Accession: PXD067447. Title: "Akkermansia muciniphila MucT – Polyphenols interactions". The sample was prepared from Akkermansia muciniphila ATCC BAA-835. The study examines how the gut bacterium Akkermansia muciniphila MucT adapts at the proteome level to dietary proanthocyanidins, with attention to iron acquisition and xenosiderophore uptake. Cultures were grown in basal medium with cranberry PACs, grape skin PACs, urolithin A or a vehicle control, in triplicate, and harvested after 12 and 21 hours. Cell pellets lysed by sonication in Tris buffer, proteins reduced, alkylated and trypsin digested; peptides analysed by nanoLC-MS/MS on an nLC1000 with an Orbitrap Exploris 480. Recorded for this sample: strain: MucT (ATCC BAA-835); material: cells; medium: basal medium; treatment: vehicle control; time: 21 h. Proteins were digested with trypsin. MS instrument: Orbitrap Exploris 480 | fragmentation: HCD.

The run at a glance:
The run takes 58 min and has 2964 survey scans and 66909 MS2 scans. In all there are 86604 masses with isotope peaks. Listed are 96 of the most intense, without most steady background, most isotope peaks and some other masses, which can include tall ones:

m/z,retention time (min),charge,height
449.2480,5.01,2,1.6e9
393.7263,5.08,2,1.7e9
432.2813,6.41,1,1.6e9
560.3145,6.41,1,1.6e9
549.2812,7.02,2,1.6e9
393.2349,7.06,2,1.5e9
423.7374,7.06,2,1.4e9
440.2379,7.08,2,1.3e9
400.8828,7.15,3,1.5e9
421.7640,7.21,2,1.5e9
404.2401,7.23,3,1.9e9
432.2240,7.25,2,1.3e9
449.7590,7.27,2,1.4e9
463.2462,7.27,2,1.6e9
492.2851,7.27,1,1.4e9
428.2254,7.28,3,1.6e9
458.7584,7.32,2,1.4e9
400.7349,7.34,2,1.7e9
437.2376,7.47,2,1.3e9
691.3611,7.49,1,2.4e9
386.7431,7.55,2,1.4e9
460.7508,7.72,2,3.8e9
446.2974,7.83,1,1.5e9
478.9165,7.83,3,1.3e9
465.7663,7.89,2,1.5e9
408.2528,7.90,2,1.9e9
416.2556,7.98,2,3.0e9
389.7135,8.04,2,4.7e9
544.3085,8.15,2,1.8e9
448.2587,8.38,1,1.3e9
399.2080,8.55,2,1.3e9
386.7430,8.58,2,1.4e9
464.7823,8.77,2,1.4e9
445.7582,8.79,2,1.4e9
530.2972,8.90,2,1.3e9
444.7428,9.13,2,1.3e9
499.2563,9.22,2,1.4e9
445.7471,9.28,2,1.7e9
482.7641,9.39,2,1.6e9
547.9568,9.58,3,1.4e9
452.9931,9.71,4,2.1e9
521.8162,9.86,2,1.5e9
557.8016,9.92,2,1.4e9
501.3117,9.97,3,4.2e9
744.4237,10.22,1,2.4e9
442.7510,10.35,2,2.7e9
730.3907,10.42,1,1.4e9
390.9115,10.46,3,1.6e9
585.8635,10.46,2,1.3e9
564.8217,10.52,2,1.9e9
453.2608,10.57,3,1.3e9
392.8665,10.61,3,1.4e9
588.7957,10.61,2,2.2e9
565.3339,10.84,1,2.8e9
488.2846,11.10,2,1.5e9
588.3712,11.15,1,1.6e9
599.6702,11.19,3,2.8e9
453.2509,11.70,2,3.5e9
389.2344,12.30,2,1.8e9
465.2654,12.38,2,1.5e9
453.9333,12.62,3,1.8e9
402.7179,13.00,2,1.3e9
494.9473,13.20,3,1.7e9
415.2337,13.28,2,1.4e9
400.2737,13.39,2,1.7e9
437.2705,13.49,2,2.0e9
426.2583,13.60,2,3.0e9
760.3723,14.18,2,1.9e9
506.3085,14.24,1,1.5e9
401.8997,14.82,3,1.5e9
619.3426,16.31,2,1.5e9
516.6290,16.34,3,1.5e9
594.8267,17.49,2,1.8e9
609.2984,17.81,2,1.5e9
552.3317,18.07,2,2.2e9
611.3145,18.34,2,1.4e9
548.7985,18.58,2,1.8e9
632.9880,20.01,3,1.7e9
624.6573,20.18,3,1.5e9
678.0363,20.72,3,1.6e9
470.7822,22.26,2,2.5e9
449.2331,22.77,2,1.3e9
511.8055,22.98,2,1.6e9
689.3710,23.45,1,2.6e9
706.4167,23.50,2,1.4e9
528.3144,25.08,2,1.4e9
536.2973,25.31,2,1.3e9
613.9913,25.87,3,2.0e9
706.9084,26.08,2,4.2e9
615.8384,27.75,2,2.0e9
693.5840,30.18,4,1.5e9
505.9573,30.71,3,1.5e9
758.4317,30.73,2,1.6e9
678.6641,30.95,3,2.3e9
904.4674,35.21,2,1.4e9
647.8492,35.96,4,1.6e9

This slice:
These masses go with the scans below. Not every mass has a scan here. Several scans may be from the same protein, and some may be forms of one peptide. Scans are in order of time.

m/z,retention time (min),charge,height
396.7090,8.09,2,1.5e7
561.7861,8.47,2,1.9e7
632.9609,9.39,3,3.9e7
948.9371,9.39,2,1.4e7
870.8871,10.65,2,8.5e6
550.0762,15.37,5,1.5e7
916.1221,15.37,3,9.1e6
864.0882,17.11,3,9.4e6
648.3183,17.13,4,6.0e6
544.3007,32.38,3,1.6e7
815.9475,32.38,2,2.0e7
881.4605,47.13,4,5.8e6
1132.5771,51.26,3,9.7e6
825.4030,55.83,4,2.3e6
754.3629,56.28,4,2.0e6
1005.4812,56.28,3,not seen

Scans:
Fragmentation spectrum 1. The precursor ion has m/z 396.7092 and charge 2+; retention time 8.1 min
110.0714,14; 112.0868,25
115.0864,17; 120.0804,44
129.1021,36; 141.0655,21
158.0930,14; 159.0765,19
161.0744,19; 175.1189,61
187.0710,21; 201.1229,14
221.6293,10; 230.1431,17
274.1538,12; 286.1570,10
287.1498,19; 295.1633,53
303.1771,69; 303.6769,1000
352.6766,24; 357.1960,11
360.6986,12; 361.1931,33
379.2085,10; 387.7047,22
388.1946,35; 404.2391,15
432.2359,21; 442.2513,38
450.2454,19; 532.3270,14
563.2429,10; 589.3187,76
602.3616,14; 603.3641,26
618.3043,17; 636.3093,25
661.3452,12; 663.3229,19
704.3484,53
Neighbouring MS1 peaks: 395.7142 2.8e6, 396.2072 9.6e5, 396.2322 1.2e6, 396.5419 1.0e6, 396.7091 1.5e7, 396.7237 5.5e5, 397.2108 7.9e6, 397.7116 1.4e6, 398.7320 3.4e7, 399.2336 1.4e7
Proposed peptide: ADFRGAR, high, 95%
From: OmpA/MotB domain protein (Amuc_0682, B2UPY4)
What each peak is:
- immonium R-NH3, 112.0868
- immonium F, 120.0804
- y1-NH3, 158.0930
- a2, 159.0765
- y1, 175.1189
- b2, 187.0710
- y4-NH3²⁺, 221.6293
- y4²⁺, 230.1431
- y5-NH3²⁺, 295.1633
- y3, 303.1771
- y5²⁺, 303.6769
- y6-NH3²⁺, 352.6766
- y6²⁺, 361.1931
- precursor-H2O²⁺, 387.7047
- precursor-NH3²⁺, 388.1946
- int FRGA, 432.2359
- y4-NH3, 442.2513
- y5-NH3, 589.3187
- b6, 618.3043
- y6-NH3, 704.3484

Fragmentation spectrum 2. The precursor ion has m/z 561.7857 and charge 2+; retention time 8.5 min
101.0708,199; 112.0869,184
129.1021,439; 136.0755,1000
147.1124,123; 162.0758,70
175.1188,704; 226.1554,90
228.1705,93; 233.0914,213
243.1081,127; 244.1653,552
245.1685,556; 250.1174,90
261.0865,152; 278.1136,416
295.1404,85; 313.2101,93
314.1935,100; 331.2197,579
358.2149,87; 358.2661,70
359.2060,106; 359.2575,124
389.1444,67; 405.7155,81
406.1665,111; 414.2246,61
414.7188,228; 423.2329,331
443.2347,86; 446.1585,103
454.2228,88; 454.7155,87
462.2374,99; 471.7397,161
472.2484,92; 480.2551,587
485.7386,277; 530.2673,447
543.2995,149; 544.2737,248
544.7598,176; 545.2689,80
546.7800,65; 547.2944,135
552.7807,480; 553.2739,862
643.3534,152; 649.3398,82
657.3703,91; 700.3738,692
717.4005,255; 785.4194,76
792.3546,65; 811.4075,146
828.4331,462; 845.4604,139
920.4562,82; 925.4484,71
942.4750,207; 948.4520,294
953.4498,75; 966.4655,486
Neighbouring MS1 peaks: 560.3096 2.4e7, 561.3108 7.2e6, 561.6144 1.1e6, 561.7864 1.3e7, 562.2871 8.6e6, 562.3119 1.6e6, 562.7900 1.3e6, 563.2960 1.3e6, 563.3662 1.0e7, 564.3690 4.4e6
Proposed peptide: YNQGLSERR, very high, 99%
From: OmpA/MotB domain protein (Amuc_0682, B2UPY4)
What each peak is:
- immonium Q, 101.0708
- immonium R-NH3, 112.0869
- immonium Y, 136.0755
- y1, 175.1188
- int NQ, 243.1081
- a2, 250.1174
- b2-NH3, 261.0865
- b2, 278.1136
- y2-H2O, 313.2101
- y2-NH3, 314.1935
- y2, 331.2197
- y6²⁺, 359.2060
- b3-NH3, 389.1444
- y7-H2O²⁺, 414.2246
- y7-NH3²⁺, 414.7188
- y7²⁺, 423.2329
- y3-NH3, 443.2347
- y8-NH3²⁺, 471.7397
- y8²⁺, 480.2551
- y4-NH3, 530.2673
- y4, 547.2944
- precursor-H2O²⁺, 552.7807
- precursor-NH3²⁺, 553.2739
- y5-NH3, 643.3534
- y6-NH3, 700.3738
- y6, 717.4005
- b7, 792.3546
- y7-NH3, 828.4331
- y7, 845.4604
- a8, 920.4562
- y8-NH3, 942.4750
- b8, 948.4520

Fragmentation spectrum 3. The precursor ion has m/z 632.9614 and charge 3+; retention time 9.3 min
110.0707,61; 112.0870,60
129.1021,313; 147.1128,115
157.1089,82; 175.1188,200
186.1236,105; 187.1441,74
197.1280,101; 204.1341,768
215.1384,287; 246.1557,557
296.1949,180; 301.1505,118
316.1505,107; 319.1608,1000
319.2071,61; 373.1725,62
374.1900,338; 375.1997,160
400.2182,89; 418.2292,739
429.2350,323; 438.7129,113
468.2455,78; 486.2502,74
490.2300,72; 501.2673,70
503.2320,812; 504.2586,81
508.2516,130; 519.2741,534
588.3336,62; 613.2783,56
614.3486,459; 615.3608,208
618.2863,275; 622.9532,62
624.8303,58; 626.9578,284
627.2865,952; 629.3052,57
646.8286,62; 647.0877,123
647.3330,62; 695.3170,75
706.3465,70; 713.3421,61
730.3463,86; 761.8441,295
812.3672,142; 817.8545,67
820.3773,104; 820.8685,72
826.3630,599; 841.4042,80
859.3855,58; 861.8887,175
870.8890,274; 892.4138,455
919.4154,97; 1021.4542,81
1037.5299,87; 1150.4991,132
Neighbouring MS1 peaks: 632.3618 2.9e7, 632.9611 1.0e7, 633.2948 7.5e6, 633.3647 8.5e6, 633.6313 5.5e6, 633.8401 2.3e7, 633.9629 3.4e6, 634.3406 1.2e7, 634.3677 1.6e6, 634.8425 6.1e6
Proposed peptide: RTYSPTADEETRDEAR, very high, 99%
From: OmpA/MotB domain protein (Amuc_0682, B2UPY4)
What each peak is:
- immonium R-NH3, 112.0870
- y1-H2O, 157.1089
- y1, 175.1188
- y2, 246.1557
- y6²⁺, 374.1900
- y3, 375.1997
- y7²⁺, 438.7129
- y4, 490.2300
- y8²⁺, 503.2320
- b4, 508.2516
- precursor-H2O³⁺, 626.9578
- precursor-NH3³⁺, 627.2865
- y5-NH3, 629.3052
- y12²⁺, 695.3170
- b6, 706.3465
- y6-NH3, 730.3463
- b13²⁺, 761.8441
- b14-NH3²⁺, 817.8545
- b14²⁺, 826.3630
- y7-NH3, 859.3855
- b15²⁺, 861.8887
- y15²⁺, 870.8890
- b8, 892.4138
- b9, 1021.4542
- b10, 1150.4991

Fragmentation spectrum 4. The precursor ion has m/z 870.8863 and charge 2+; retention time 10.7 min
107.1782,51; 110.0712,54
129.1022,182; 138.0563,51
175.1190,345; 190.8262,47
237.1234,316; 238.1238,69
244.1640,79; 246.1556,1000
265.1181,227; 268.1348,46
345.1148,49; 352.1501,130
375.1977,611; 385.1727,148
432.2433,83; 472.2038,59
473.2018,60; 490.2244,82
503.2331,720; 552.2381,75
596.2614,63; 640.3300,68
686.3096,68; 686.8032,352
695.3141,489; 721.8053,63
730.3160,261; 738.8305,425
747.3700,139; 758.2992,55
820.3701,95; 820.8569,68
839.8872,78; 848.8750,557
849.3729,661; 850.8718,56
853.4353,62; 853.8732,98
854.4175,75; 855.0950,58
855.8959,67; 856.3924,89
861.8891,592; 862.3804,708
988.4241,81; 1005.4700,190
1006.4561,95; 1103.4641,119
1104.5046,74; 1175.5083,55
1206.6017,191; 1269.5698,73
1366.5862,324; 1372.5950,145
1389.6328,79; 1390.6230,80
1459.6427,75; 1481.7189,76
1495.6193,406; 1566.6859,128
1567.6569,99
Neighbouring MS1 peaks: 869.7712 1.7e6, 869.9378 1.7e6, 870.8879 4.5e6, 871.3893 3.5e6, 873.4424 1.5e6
Relative to scan 3, this peptide measures about 156.10 Da lighter. Recurring here: scan 3's y1, y2, y3, y4, y8²⁺ and y12²⁺. Shifted by that mass: scan 3's b4 to 352.1501 (b3 here).
Proposed peptide: TYSPTADEETRDEAR, very high, 99%
From: OmpA/MotB domain protein (Amuc_0682, B2UPY4)
What each peak is:
- y1, 175.1190
- a2, 237.1234
- a2 M+1, 238.1238
- y2, 246.1556
- b2, 265.1181
- b3, 352.1501
- y3, 375.1977
- int PTAD, 385.1727
- y4-NH3, 473.2018
- y4, 490.2244
- y8²⁺, 503.2331
- y9-NH3²⁺, 552.2381
- y10²⁺, 596.2614
- y12-H2O²⁺, 686.3096
- y12-NH3²⁺, 686.8032
- y12²⁺, 695.3141
- y13-NH3²⁺, 730.3160
- y13²⁺, 738.8305
- y6, 747.3700
- y14²⁺, 820.3701
- precursor-H2O²⁺, 861.8891
- precursor-NH3²⁺, 862.3804
- y8-NH3, 988.4241
- y8, 1005.4700
- y9-NH3, 1103.4641
- b12, 1366.5862
- y12-NH3, 1372.5950
- y12, 1389.6328
- y13-NH3, 1459.6427
- b13, 1495.6193

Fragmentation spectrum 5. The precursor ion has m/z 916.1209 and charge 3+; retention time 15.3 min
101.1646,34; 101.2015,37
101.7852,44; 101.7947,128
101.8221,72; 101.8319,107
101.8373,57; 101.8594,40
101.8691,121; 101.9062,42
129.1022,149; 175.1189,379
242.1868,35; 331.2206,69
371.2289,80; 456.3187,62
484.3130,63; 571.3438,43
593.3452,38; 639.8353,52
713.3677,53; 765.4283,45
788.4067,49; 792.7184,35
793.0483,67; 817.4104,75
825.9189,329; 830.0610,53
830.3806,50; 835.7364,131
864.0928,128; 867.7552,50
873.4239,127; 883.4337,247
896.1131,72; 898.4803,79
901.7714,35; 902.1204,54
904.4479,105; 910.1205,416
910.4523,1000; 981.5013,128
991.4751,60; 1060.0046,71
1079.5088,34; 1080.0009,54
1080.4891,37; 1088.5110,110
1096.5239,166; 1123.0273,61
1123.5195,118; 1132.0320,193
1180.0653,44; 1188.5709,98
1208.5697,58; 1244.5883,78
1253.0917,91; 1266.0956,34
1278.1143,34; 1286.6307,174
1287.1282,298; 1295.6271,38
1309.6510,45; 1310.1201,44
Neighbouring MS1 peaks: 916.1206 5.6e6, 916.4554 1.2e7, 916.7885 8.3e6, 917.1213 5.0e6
Proposed peptide: KLEISGHTDDVGSERYNQGLSERR, very high, 99%
From: OmpA/MotB domain protein (Amuc_0682, B2UPY4)
What each peak is:
- y1, 175.1189
- b2, 242.1868
- y2, 331.2206
- b3, 371.2289
- a4, 456.3187
- b4, 484.3130
- b5, 571.3438
- y10²⁺, 639.8353
- b7, 765.4283
- y21³⁺, 792.7184
- y21³⁺ M+1, 793.0483
- y14-NH3²⁺, 817.4104
- y14²⁺, 825.9189
- y23³⁺, 873.4239
- y15²⁺, 883.4337
- precursor-H2O³⁺, 910.1205
- precursor-NH3³⁺, 910.4523
- b9, 981.5013
- y17²⁺, 991.4751
- y18²⁺, 1060.0046
- b10-NH3, 1079.5088
- y19-NH3²⁺, 1080.0009
- y19²⁺, 1088.5110
- b10, 1096.5239
- y20-H2O²⁺, 1123.0273
- y20-NH3²⁺, 1123.5195
- y20²⁺, 1132.0320
- y21-NH3²⁺, 1180.0653
- y21²⁺, 1188.5709
- b22²⁺, 1208.5697
- y22-NH3²⁺, 1244.5883
- y22²⁺, 1253.0917
- b23-NH3²⁺, 1278.1143
- b23²⁺, 1286.6307
- b23²⁺ M+1, 1287.1282

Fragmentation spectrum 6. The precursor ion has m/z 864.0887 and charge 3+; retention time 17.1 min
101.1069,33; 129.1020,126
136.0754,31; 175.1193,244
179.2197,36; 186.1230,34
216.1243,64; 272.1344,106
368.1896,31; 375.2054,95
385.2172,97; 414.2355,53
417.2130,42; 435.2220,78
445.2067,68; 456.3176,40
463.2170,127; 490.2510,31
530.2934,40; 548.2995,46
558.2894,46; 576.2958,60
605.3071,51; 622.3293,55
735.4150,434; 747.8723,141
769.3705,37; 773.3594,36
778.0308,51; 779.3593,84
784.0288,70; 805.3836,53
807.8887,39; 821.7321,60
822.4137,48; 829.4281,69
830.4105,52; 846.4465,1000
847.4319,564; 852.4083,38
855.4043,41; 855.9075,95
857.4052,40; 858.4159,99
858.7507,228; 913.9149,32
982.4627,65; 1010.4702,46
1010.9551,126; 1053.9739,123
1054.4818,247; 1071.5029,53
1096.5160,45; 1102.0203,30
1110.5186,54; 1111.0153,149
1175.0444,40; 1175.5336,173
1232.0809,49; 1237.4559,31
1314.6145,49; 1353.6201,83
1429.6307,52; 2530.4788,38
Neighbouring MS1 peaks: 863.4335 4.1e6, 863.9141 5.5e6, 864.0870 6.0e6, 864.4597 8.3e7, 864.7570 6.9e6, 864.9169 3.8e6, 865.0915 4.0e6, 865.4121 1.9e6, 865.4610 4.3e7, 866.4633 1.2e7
Against scan 5, the neutral mass is about 156.10 Da lighter. The peaks in common include scan 5's b10 and y1. Shifted by that mass, divided by the ion's charge: scan 5's y14²⁺ to 747.8723 (y13²⁺ here), y15²⁺ to 805.3836 (y14²⁺ here), y19²⁺ to 1010.4702 (y18²⁺ here), y20²⁺ to 1053.9739 (y19²⁺ here), y21²⁺ to 1110.5186 (y20²⁺ here).
Proposed peptide: KLEISGHTDDVGSERYNQGLSER, high, 90%
From: OmpA/MotB domain protein (Amuc_0682, B2UPY4)
What each peak is:
- a1, 101.1069
- immonium Y, 136.0754
- y1, 175.1193
- y13²⁺, 747.8723
- y14²⁺, 805.3836
- precursor-NH3³⁺, 858.4159
- precursor-NH3³⁺ M+1, 858.7507
- y18²⁺, 1010.4702
- y19²⁺, 1053.9739
- y19²⁺ M+1, 1054.4818
- b10, 1096.5160
- y20-NH3²⁺, 1102.0203
- y20²⁺, 1110.5186
- y21²⁺, 1175.0444

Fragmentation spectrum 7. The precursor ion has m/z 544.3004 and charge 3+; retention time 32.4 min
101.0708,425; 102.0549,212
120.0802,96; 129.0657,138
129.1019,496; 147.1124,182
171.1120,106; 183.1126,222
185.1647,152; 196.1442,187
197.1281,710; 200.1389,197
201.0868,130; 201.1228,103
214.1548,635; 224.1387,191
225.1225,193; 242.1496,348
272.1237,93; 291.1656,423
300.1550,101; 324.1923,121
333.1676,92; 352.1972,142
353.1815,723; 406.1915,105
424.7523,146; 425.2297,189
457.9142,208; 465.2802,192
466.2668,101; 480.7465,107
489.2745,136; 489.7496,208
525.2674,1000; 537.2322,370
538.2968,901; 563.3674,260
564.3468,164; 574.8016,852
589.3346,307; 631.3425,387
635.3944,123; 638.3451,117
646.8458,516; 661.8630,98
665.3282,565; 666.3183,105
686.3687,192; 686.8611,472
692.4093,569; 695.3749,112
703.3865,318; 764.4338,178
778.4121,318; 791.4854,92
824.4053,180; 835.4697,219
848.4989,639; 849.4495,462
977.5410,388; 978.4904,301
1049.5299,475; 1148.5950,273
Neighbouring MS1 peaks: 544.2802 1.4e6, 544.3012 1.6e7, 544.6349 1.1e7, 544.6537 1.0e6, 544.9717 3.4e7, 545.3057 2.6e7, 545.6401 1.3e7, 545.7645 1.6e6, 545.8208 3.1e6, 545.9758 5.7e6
Proposed peptide: QLQIVAEAIKMDSGK, very high, 99%
From: OmpA/MotB domain protein (Amuc_0682, B2UPY4)
What each peak is:
- a1, 101.0708
- immonium E, 102.0549
- y1-H2O, 129.1019
- y1, 147.1124
- int VA, 171.1120
- int AE, 201.0868
- a2, 214.1548
- b2-H2O, 224.1387
- b2-NH3, 225.1225
- b2, 242.1496
- int AEA, 272.1237
- y3, 291.1656
- int VAE, 300.1550
- y6²⁺, 333.1676
- b3-H2O, 352.1972
- b3-NH3, 353.1815
- y4, 406.1915
- y8²⁺, 425.2297
- b4-H2O, 465.2802
- b4-NH3, 466.2668
- y9-H2O²⁺, 480.7465
- y9²⁺, 489.7496
- y10²⁺, 525.2674
- y5, 537.2322
- precursor-H2O³⁺, 538.2968
- b5-H2O, 564.3468
- y11²⁺, 574.8016
- y12²⁺, 631.3425
- b12-H2O²⁺, 661.8630
- y6, 665.3282
- y13-H2O²⁺, 686.3687
- y13-NH3²⁺, 686.8611
- y13²⁺, 695.3749
- b7-H2O, 764.4338
- y7, 778.4121
- b8-H2O, 835.4697
- y8, 849.4495
- y9, 978.4904
- y10, 1049.5299
- y11, 1148.5950

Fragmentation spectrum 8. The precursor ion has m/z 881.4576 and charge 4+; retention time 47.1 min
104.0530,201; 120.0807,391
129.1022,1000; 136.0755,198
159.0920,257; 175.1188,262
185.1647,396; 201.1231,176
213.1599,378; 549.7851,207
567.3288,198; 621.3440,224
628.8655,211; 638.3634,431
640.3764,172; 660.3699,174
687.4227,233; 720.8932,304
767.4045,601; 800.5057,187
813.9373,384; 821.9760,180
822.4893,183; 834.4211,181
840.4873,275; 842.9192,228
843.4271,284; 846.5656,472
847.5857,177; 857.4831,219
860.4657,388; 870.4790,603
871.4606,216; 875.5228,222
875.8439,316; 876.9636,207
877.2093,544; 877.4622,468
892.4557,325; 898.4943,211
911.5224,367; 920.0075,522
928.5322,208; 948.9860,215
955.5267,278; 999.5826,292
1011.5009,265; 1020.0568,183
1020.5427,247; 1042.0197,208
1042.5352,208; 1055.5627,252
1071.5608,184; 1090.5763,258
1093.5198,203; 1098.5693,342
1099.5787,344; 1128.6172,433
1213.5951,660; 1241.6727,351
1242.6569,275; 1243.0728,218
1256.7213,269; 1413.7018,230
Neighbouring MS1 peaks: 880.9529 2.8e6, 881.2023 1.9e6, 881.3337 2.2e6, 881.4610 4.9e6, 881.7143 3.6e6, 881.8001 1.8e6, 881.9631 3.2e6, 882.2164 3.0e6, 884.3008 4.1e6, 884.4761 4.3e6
Proposed peptide: KAGNVGLTVAKTDGQWLVAEASLDSMLEAYTKR, high, 90%
From: OmpA/MotB domain protein (Amuc_0682, B2UPY4)
What each peak is:
- immonium M, 104.0530
- b3-H2O²⁺, 120.0807
- immonium Y, 136.0755
- immonium W, 159.0920
- y1, 175.1188
- int LV-CO, 185.1647
- int TV, 201.1231
- int LV, 213.1599
- y9²⁺, 549.7851
- y4, 567.3288
- y5-NH3, 621.3440
- y5, 638.3634
- b7, 640.3764
- b15²⁺, 720.8932
- y6, 767.4045
- b16²⁺, 813.9373
- b9-H2O, 822.4893
- b9, 840.4873
- y15²⁺, 842.9192
- y15²⁺ M+1, 843.4271
- b17²⁺, 870.4790
- precursor-H2O⁴⁺, 876.9636
- precursor-NH3⁴⁺, 877.2093
- precursor-NH3⁴⁺ M+1, 877.4622
- y16²⁺, 892.4557
- b10, 911.5224
- b18²⁺, 920.0075
- y17²⁺, 948.9860
- b19²⁺, 955.5267
- b20²⁺, 1020.0568
- y18²⁺, 1042.0197
- b21²⁺, 1055.5627
- b22-NH3²⁺, 1090.5763
- y9, 1098.5693
- y9 M+1, 1099.5787
- y10, 1213.5951
- y12, 1413.7018

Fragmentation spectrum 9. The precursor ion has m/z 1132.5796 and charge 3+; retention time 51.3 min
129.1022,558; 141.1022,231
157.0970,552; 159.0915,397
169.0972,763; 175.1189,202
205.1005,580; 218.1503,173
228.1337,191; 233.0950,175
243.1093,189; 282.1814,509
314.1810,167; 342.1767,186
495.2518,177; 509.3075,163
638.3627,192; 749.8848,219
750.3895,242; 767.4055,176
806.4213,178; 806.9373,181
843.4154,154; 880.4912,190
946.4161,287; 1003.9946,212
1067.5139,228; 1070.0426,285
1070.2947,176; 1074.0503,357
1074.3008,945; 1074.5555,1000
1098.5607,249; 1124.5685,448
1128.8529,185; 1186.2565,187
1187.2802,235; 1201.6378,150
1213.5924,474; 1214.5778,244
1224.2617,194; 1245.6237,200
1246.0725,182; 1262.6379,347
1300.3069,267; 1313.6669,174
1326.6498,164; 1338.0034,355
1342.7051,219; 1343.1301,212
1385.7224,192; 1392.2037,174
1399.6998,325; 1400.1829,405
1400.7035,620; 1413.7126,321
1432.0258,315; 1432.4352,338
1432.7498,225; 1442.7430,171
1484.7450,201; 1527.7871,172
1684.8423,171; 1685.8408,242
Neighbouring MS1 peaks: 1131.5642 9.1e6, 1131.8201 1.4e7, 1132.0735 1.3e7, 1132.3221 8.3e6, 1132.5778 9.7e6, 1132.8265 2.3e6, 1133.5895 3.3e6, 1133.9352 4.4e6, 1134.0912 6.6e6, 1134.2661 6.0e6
Compared with scan 8, the neutral mass is about 127.08 Da lighter. The peaks in common include that scan's y1, y5, y6, y9, y10 and y12. Shifted by that mass, divided by the ion's charge: scan 8's b16²⁺ to 750.3895 (b15²⁺ here).
Proposed peptide: AGNVGLTVAKTDGQ(deam)WLVAEASLDSMLEAYTKR, high, 85%
From: OmpA/MotB domain protein (Amuc_0682, B2UPY4)
What each peak is:
- immonium W, 159.0915
- y1, 175.1189
- b3, 243.1093
- a4, 314.1810
- b4, 342.1767
- b6-NH3, 495.2518
- y5, 638.3627
- b15²⁺, 750.3895
- y6, 767.4055
- y7, 880.4912
- y9, 1098.5607
- y10, 1213.5924
- b14, 1313.6669
- y25²⁺, 1392.2037
- y12, 1413.7126
- y26²⁺, 1442.7430
- y13, 1484.7450
- y28²⁺, 1527.7871
- y15, 1684.8423
- y15 M+1, 1685.8408

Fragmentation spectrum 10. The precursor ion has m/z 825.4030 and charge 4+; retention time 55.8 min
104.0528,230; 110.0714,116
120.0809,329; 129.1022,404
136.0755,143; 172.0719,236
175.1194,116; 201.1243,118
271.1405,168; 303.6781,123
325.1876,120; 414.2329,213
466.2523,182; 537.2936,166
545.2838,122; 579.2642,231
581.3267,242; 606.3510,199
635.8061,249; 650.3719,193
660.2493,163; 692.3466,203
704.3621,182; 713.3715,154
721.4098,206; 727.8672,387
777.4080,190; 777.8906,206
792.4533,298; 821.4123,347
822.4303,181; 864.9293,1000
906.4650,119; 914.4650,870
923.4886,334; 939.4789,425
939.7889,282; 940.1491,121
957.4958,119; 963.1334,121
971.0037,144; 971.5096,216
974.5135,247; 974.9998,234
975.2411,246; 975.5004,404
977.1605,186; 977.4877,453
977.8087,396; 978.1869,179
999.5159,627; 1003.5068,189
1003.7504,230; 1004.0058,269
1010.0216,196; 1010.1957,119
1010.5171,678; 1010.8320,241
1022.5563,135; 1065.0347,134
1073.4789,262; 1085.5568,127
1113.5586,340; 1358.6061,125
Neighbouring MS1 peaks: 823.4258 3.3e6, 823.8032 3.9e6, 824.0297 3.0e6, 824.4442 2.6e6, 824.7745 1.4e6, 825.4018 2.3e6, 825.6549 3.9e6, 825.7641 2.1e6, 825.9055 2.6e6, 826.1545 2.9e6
Proposed peptide: DKVAPMAMNDPMGIVSSFMDAVAKADFRGAR, high, 90%
From: OmpA/MotB domain protein (Amuc_0682, B2UPY4)
What each peak is:
- immonium M, 104.0528
- immonium F, 120.0809
- y1, 175.1194
- y5²⁺, 303.6781
- b3-H2O, 325.1876
- b4, 414.2329
- y10-NH3²⁺, 537.2936
- y11²⁺, 581.3267
- y5, 606.3510
- int PMAMND, 660.2493
- y13²⁺, 704.3621
- b7, 713.3715
- y14²⁺, 777.8906
- y15²⁺, 821.4123
- y16²⁺, 864.9293
- y17²⁺, 914.4650
- y18²⁺, 971.0037
- y18²⁺ M+1, 971.5096
- y9-NH3, 974.5135
- y19²⁺, 999.5159
- y20²⁺, 1065.0347
- b10, 1073.4789
- y21²⁺, 1113.5586
- b13, 1358.6061

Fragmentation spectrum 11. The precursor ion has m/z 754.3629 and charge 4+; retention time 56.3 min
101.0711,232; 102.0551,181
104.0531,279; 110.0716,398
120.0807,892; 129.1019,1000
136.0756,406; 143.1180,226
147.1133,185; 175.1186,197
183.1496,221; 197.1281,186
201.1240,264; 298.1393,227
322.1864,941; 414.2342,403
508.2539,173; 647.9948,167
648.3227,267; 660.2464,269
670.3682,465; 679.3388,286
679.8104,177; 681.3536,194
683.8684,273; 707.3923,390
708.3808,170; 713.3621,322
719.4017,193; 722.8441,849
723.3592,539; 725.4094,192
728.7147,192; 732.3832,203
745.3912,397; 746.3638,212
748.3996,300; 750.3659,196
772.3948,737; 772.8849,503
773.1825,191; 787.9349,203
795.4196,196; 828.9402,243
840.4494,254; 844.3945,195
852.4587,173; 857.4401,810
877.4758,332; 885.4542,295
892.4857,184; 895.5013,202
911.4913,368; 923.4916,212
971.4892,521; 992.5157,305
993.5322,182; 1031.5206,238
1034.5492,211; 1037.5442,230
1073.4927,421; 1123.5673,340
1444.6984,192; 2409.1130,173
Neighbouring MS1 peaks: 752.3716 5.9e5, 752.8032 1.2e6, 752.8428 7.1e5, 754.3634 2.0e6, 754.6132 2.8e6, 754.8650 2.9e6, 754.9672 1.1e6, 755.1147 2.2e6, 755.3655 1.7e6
Against scan 10, the neutral mass is about 284.16 Da lighter. Recurring here: that scan's b4, b7, b10 and y1. Shifted by that mass, divided by the ion's charge: that scan's y5 to 322.1864 (y2 here), y15²⁺ to 679.3388 (y12²⁺ here), y16²⁺ to 722.8441 (y13²⁺ here), y17²⁺ to 772.3948 (y14²⁺ here), y18²⁺ to 828.9402 (y15²⁺ here).
Proposed peptide: DKVAPMAMNDPMGIVSSFMDAVAKADFR, very high, 99%
From: OmpA/MotB domain protein (Amuc_0682, B2UPY4)
What each peak is:
- immonium M, 104.0531
- immonium F, 120.0807
- y1, 175.1186
- y2, 322.1864
- b4, 414.2342
- y4, 508.2539
- y18³⁺, 647.9948
- y12²⁺, 679.3388
- b13²⁺, 679.8104
- y6, 707.3923
- b7, 713.3621
- y13²⁺, 722.8441
- y14²⁺, 772.3948
- y15²⁺, 828.9402
- b8, 844.3945
- y16²⁺, 857.4401
- y8, 877.4758
- y18²⁺, 971.4892
- y9, 992.5157
- b10, 1073.4927
- y10, 1123.5673
- y13, 1444.6984

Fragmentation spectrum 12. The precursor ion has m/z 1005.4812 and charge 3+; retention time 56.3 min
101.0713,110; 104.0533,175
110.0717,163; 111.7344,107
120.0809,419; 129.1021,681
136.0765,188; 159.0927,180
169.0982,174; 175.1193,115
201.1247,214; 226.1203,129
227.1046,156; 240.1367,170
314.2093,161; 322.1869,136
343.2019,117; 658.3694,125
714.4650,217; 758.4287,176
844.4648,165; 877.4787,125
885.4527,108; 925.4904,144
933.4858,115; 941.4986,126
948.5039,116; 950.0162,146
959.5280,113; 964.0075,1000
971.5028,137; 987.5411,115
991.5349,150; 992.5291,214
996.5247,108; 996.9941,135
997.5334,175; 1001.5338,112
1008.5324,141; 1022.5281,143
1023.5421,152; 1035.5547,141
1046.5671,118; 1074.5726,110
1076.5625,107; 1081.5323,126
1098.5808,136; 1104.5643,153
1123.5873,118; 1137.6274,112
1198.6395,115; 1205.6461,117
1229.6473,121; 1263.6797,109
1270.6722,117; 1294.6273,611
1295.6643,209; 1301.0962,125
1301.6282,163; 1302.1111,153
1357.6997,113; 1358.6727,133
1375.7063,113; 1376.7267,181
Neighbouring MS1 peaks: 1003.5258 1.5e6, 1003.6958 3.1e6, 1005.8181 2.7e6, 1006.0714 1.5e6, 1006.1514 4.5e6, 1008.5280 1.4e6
The same neutral mass as scan 11, at another charge and at about the same time. Shared peaks include that scan's y1, y2, y8 and y9.
Proposed peptide: DKVAPMAMNDPMGIVSSFMDAVAKADFR, low, 60%
From: OmpA/MotB domain protein (Amuc_0682, B2UPY4), if the peptide is right
What each peak is:
- immonium M, 104.0533
- immonium F, 120.0809
- y1, 175.1193
- b2-H2O, 226.1203
- b2-NH3, 227.1046
- y2, 322.1869
- b3, 343.2019
- y8, 877.4787
- y9, 992.5291
- y24²⁺, 1301.0962

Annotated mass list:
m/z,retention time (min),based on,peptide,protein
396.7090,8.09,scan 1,ADFRGAR,OmpA/MotB domain protein (B2UPY4)
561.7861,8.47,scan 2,YNQGLSERR,OmpA/MotB domain protein (B2UPY4)
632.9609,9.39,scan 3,RTYSPTADEETRDEAR,OmpA/MotB domain protein (B2UPY4)
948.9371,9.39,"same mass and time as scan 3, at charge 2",RTYSPTADEETRDEAR,OmpA/MotB domain protein (B2UPY4)
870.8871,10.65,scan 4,TYSPTADEETRDEAR,OmpA/MotB domain protein (B2UPY4)
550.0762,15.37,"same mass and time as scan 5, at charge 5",KLEISGHTDDVGSERYNQGLSERR,OmpA/MotB domain protein (B2UPY4)
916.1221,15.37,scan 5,KLEISGHTDDVGSERYNQGLSERR,OmpA/MotB domain protein (B2UPY4)
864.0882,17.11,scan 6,KLEISGHTDDVGSERYNQGLSER,OmpA/MotB domain protein (B2UPY4)
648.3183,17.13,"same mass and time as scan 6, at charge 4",KLEISGHTDDVGSERYNQGLSER,OmpA/MotB domain protein (B2UPY4)
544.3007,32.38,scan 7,QLQIVAEAIKMDSGK,OmpA/MotB domain protein (B2UPY4)
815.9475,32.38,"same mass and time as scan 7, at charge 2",QLQIVAEAIKMDSGK,OmpA/MotB domain protein (B2UPY4)
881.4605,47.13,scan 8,KAGNVGLTVAKTDGQWLVAEASLDSMLEAYTKR,OmpA/MotB domain protein (B2UPY4)
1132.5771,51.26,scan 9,AGNVGLTVAKTDGQ(deam)WLVAEASLDSMLEAYTKR,OmpA/MotB domain protein (B2UPY4)
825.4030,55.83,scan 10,DKVAPMAMNDPMGIVSSFMDAVAKADFRGAR,OmpA/MotB domain protein (B2UPY4)
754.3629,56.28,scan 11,DKVAPMAMNDPMGIVSSFMDAVAKADFR,OmpA/MotB domain protein (B2UPY4)
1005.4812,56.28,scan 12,DKVAPMAMNDPMGIVSSFMDAVAKADFR (uncertain),"OmpA/MotB domain protein (B2UPY4), if the peptide is right"

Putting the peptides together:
- Scans 1, 2, 3, 4, 5, 6, 7, 8, 9, 10 and 11: 11 peptides of OmpA/MotB domain protein (Amuc_0682, B2UPY4). These scans cover residues 187-217, 273-305, 344-382 and 412-427 of its 439 residues. Scan 12 may belong here too.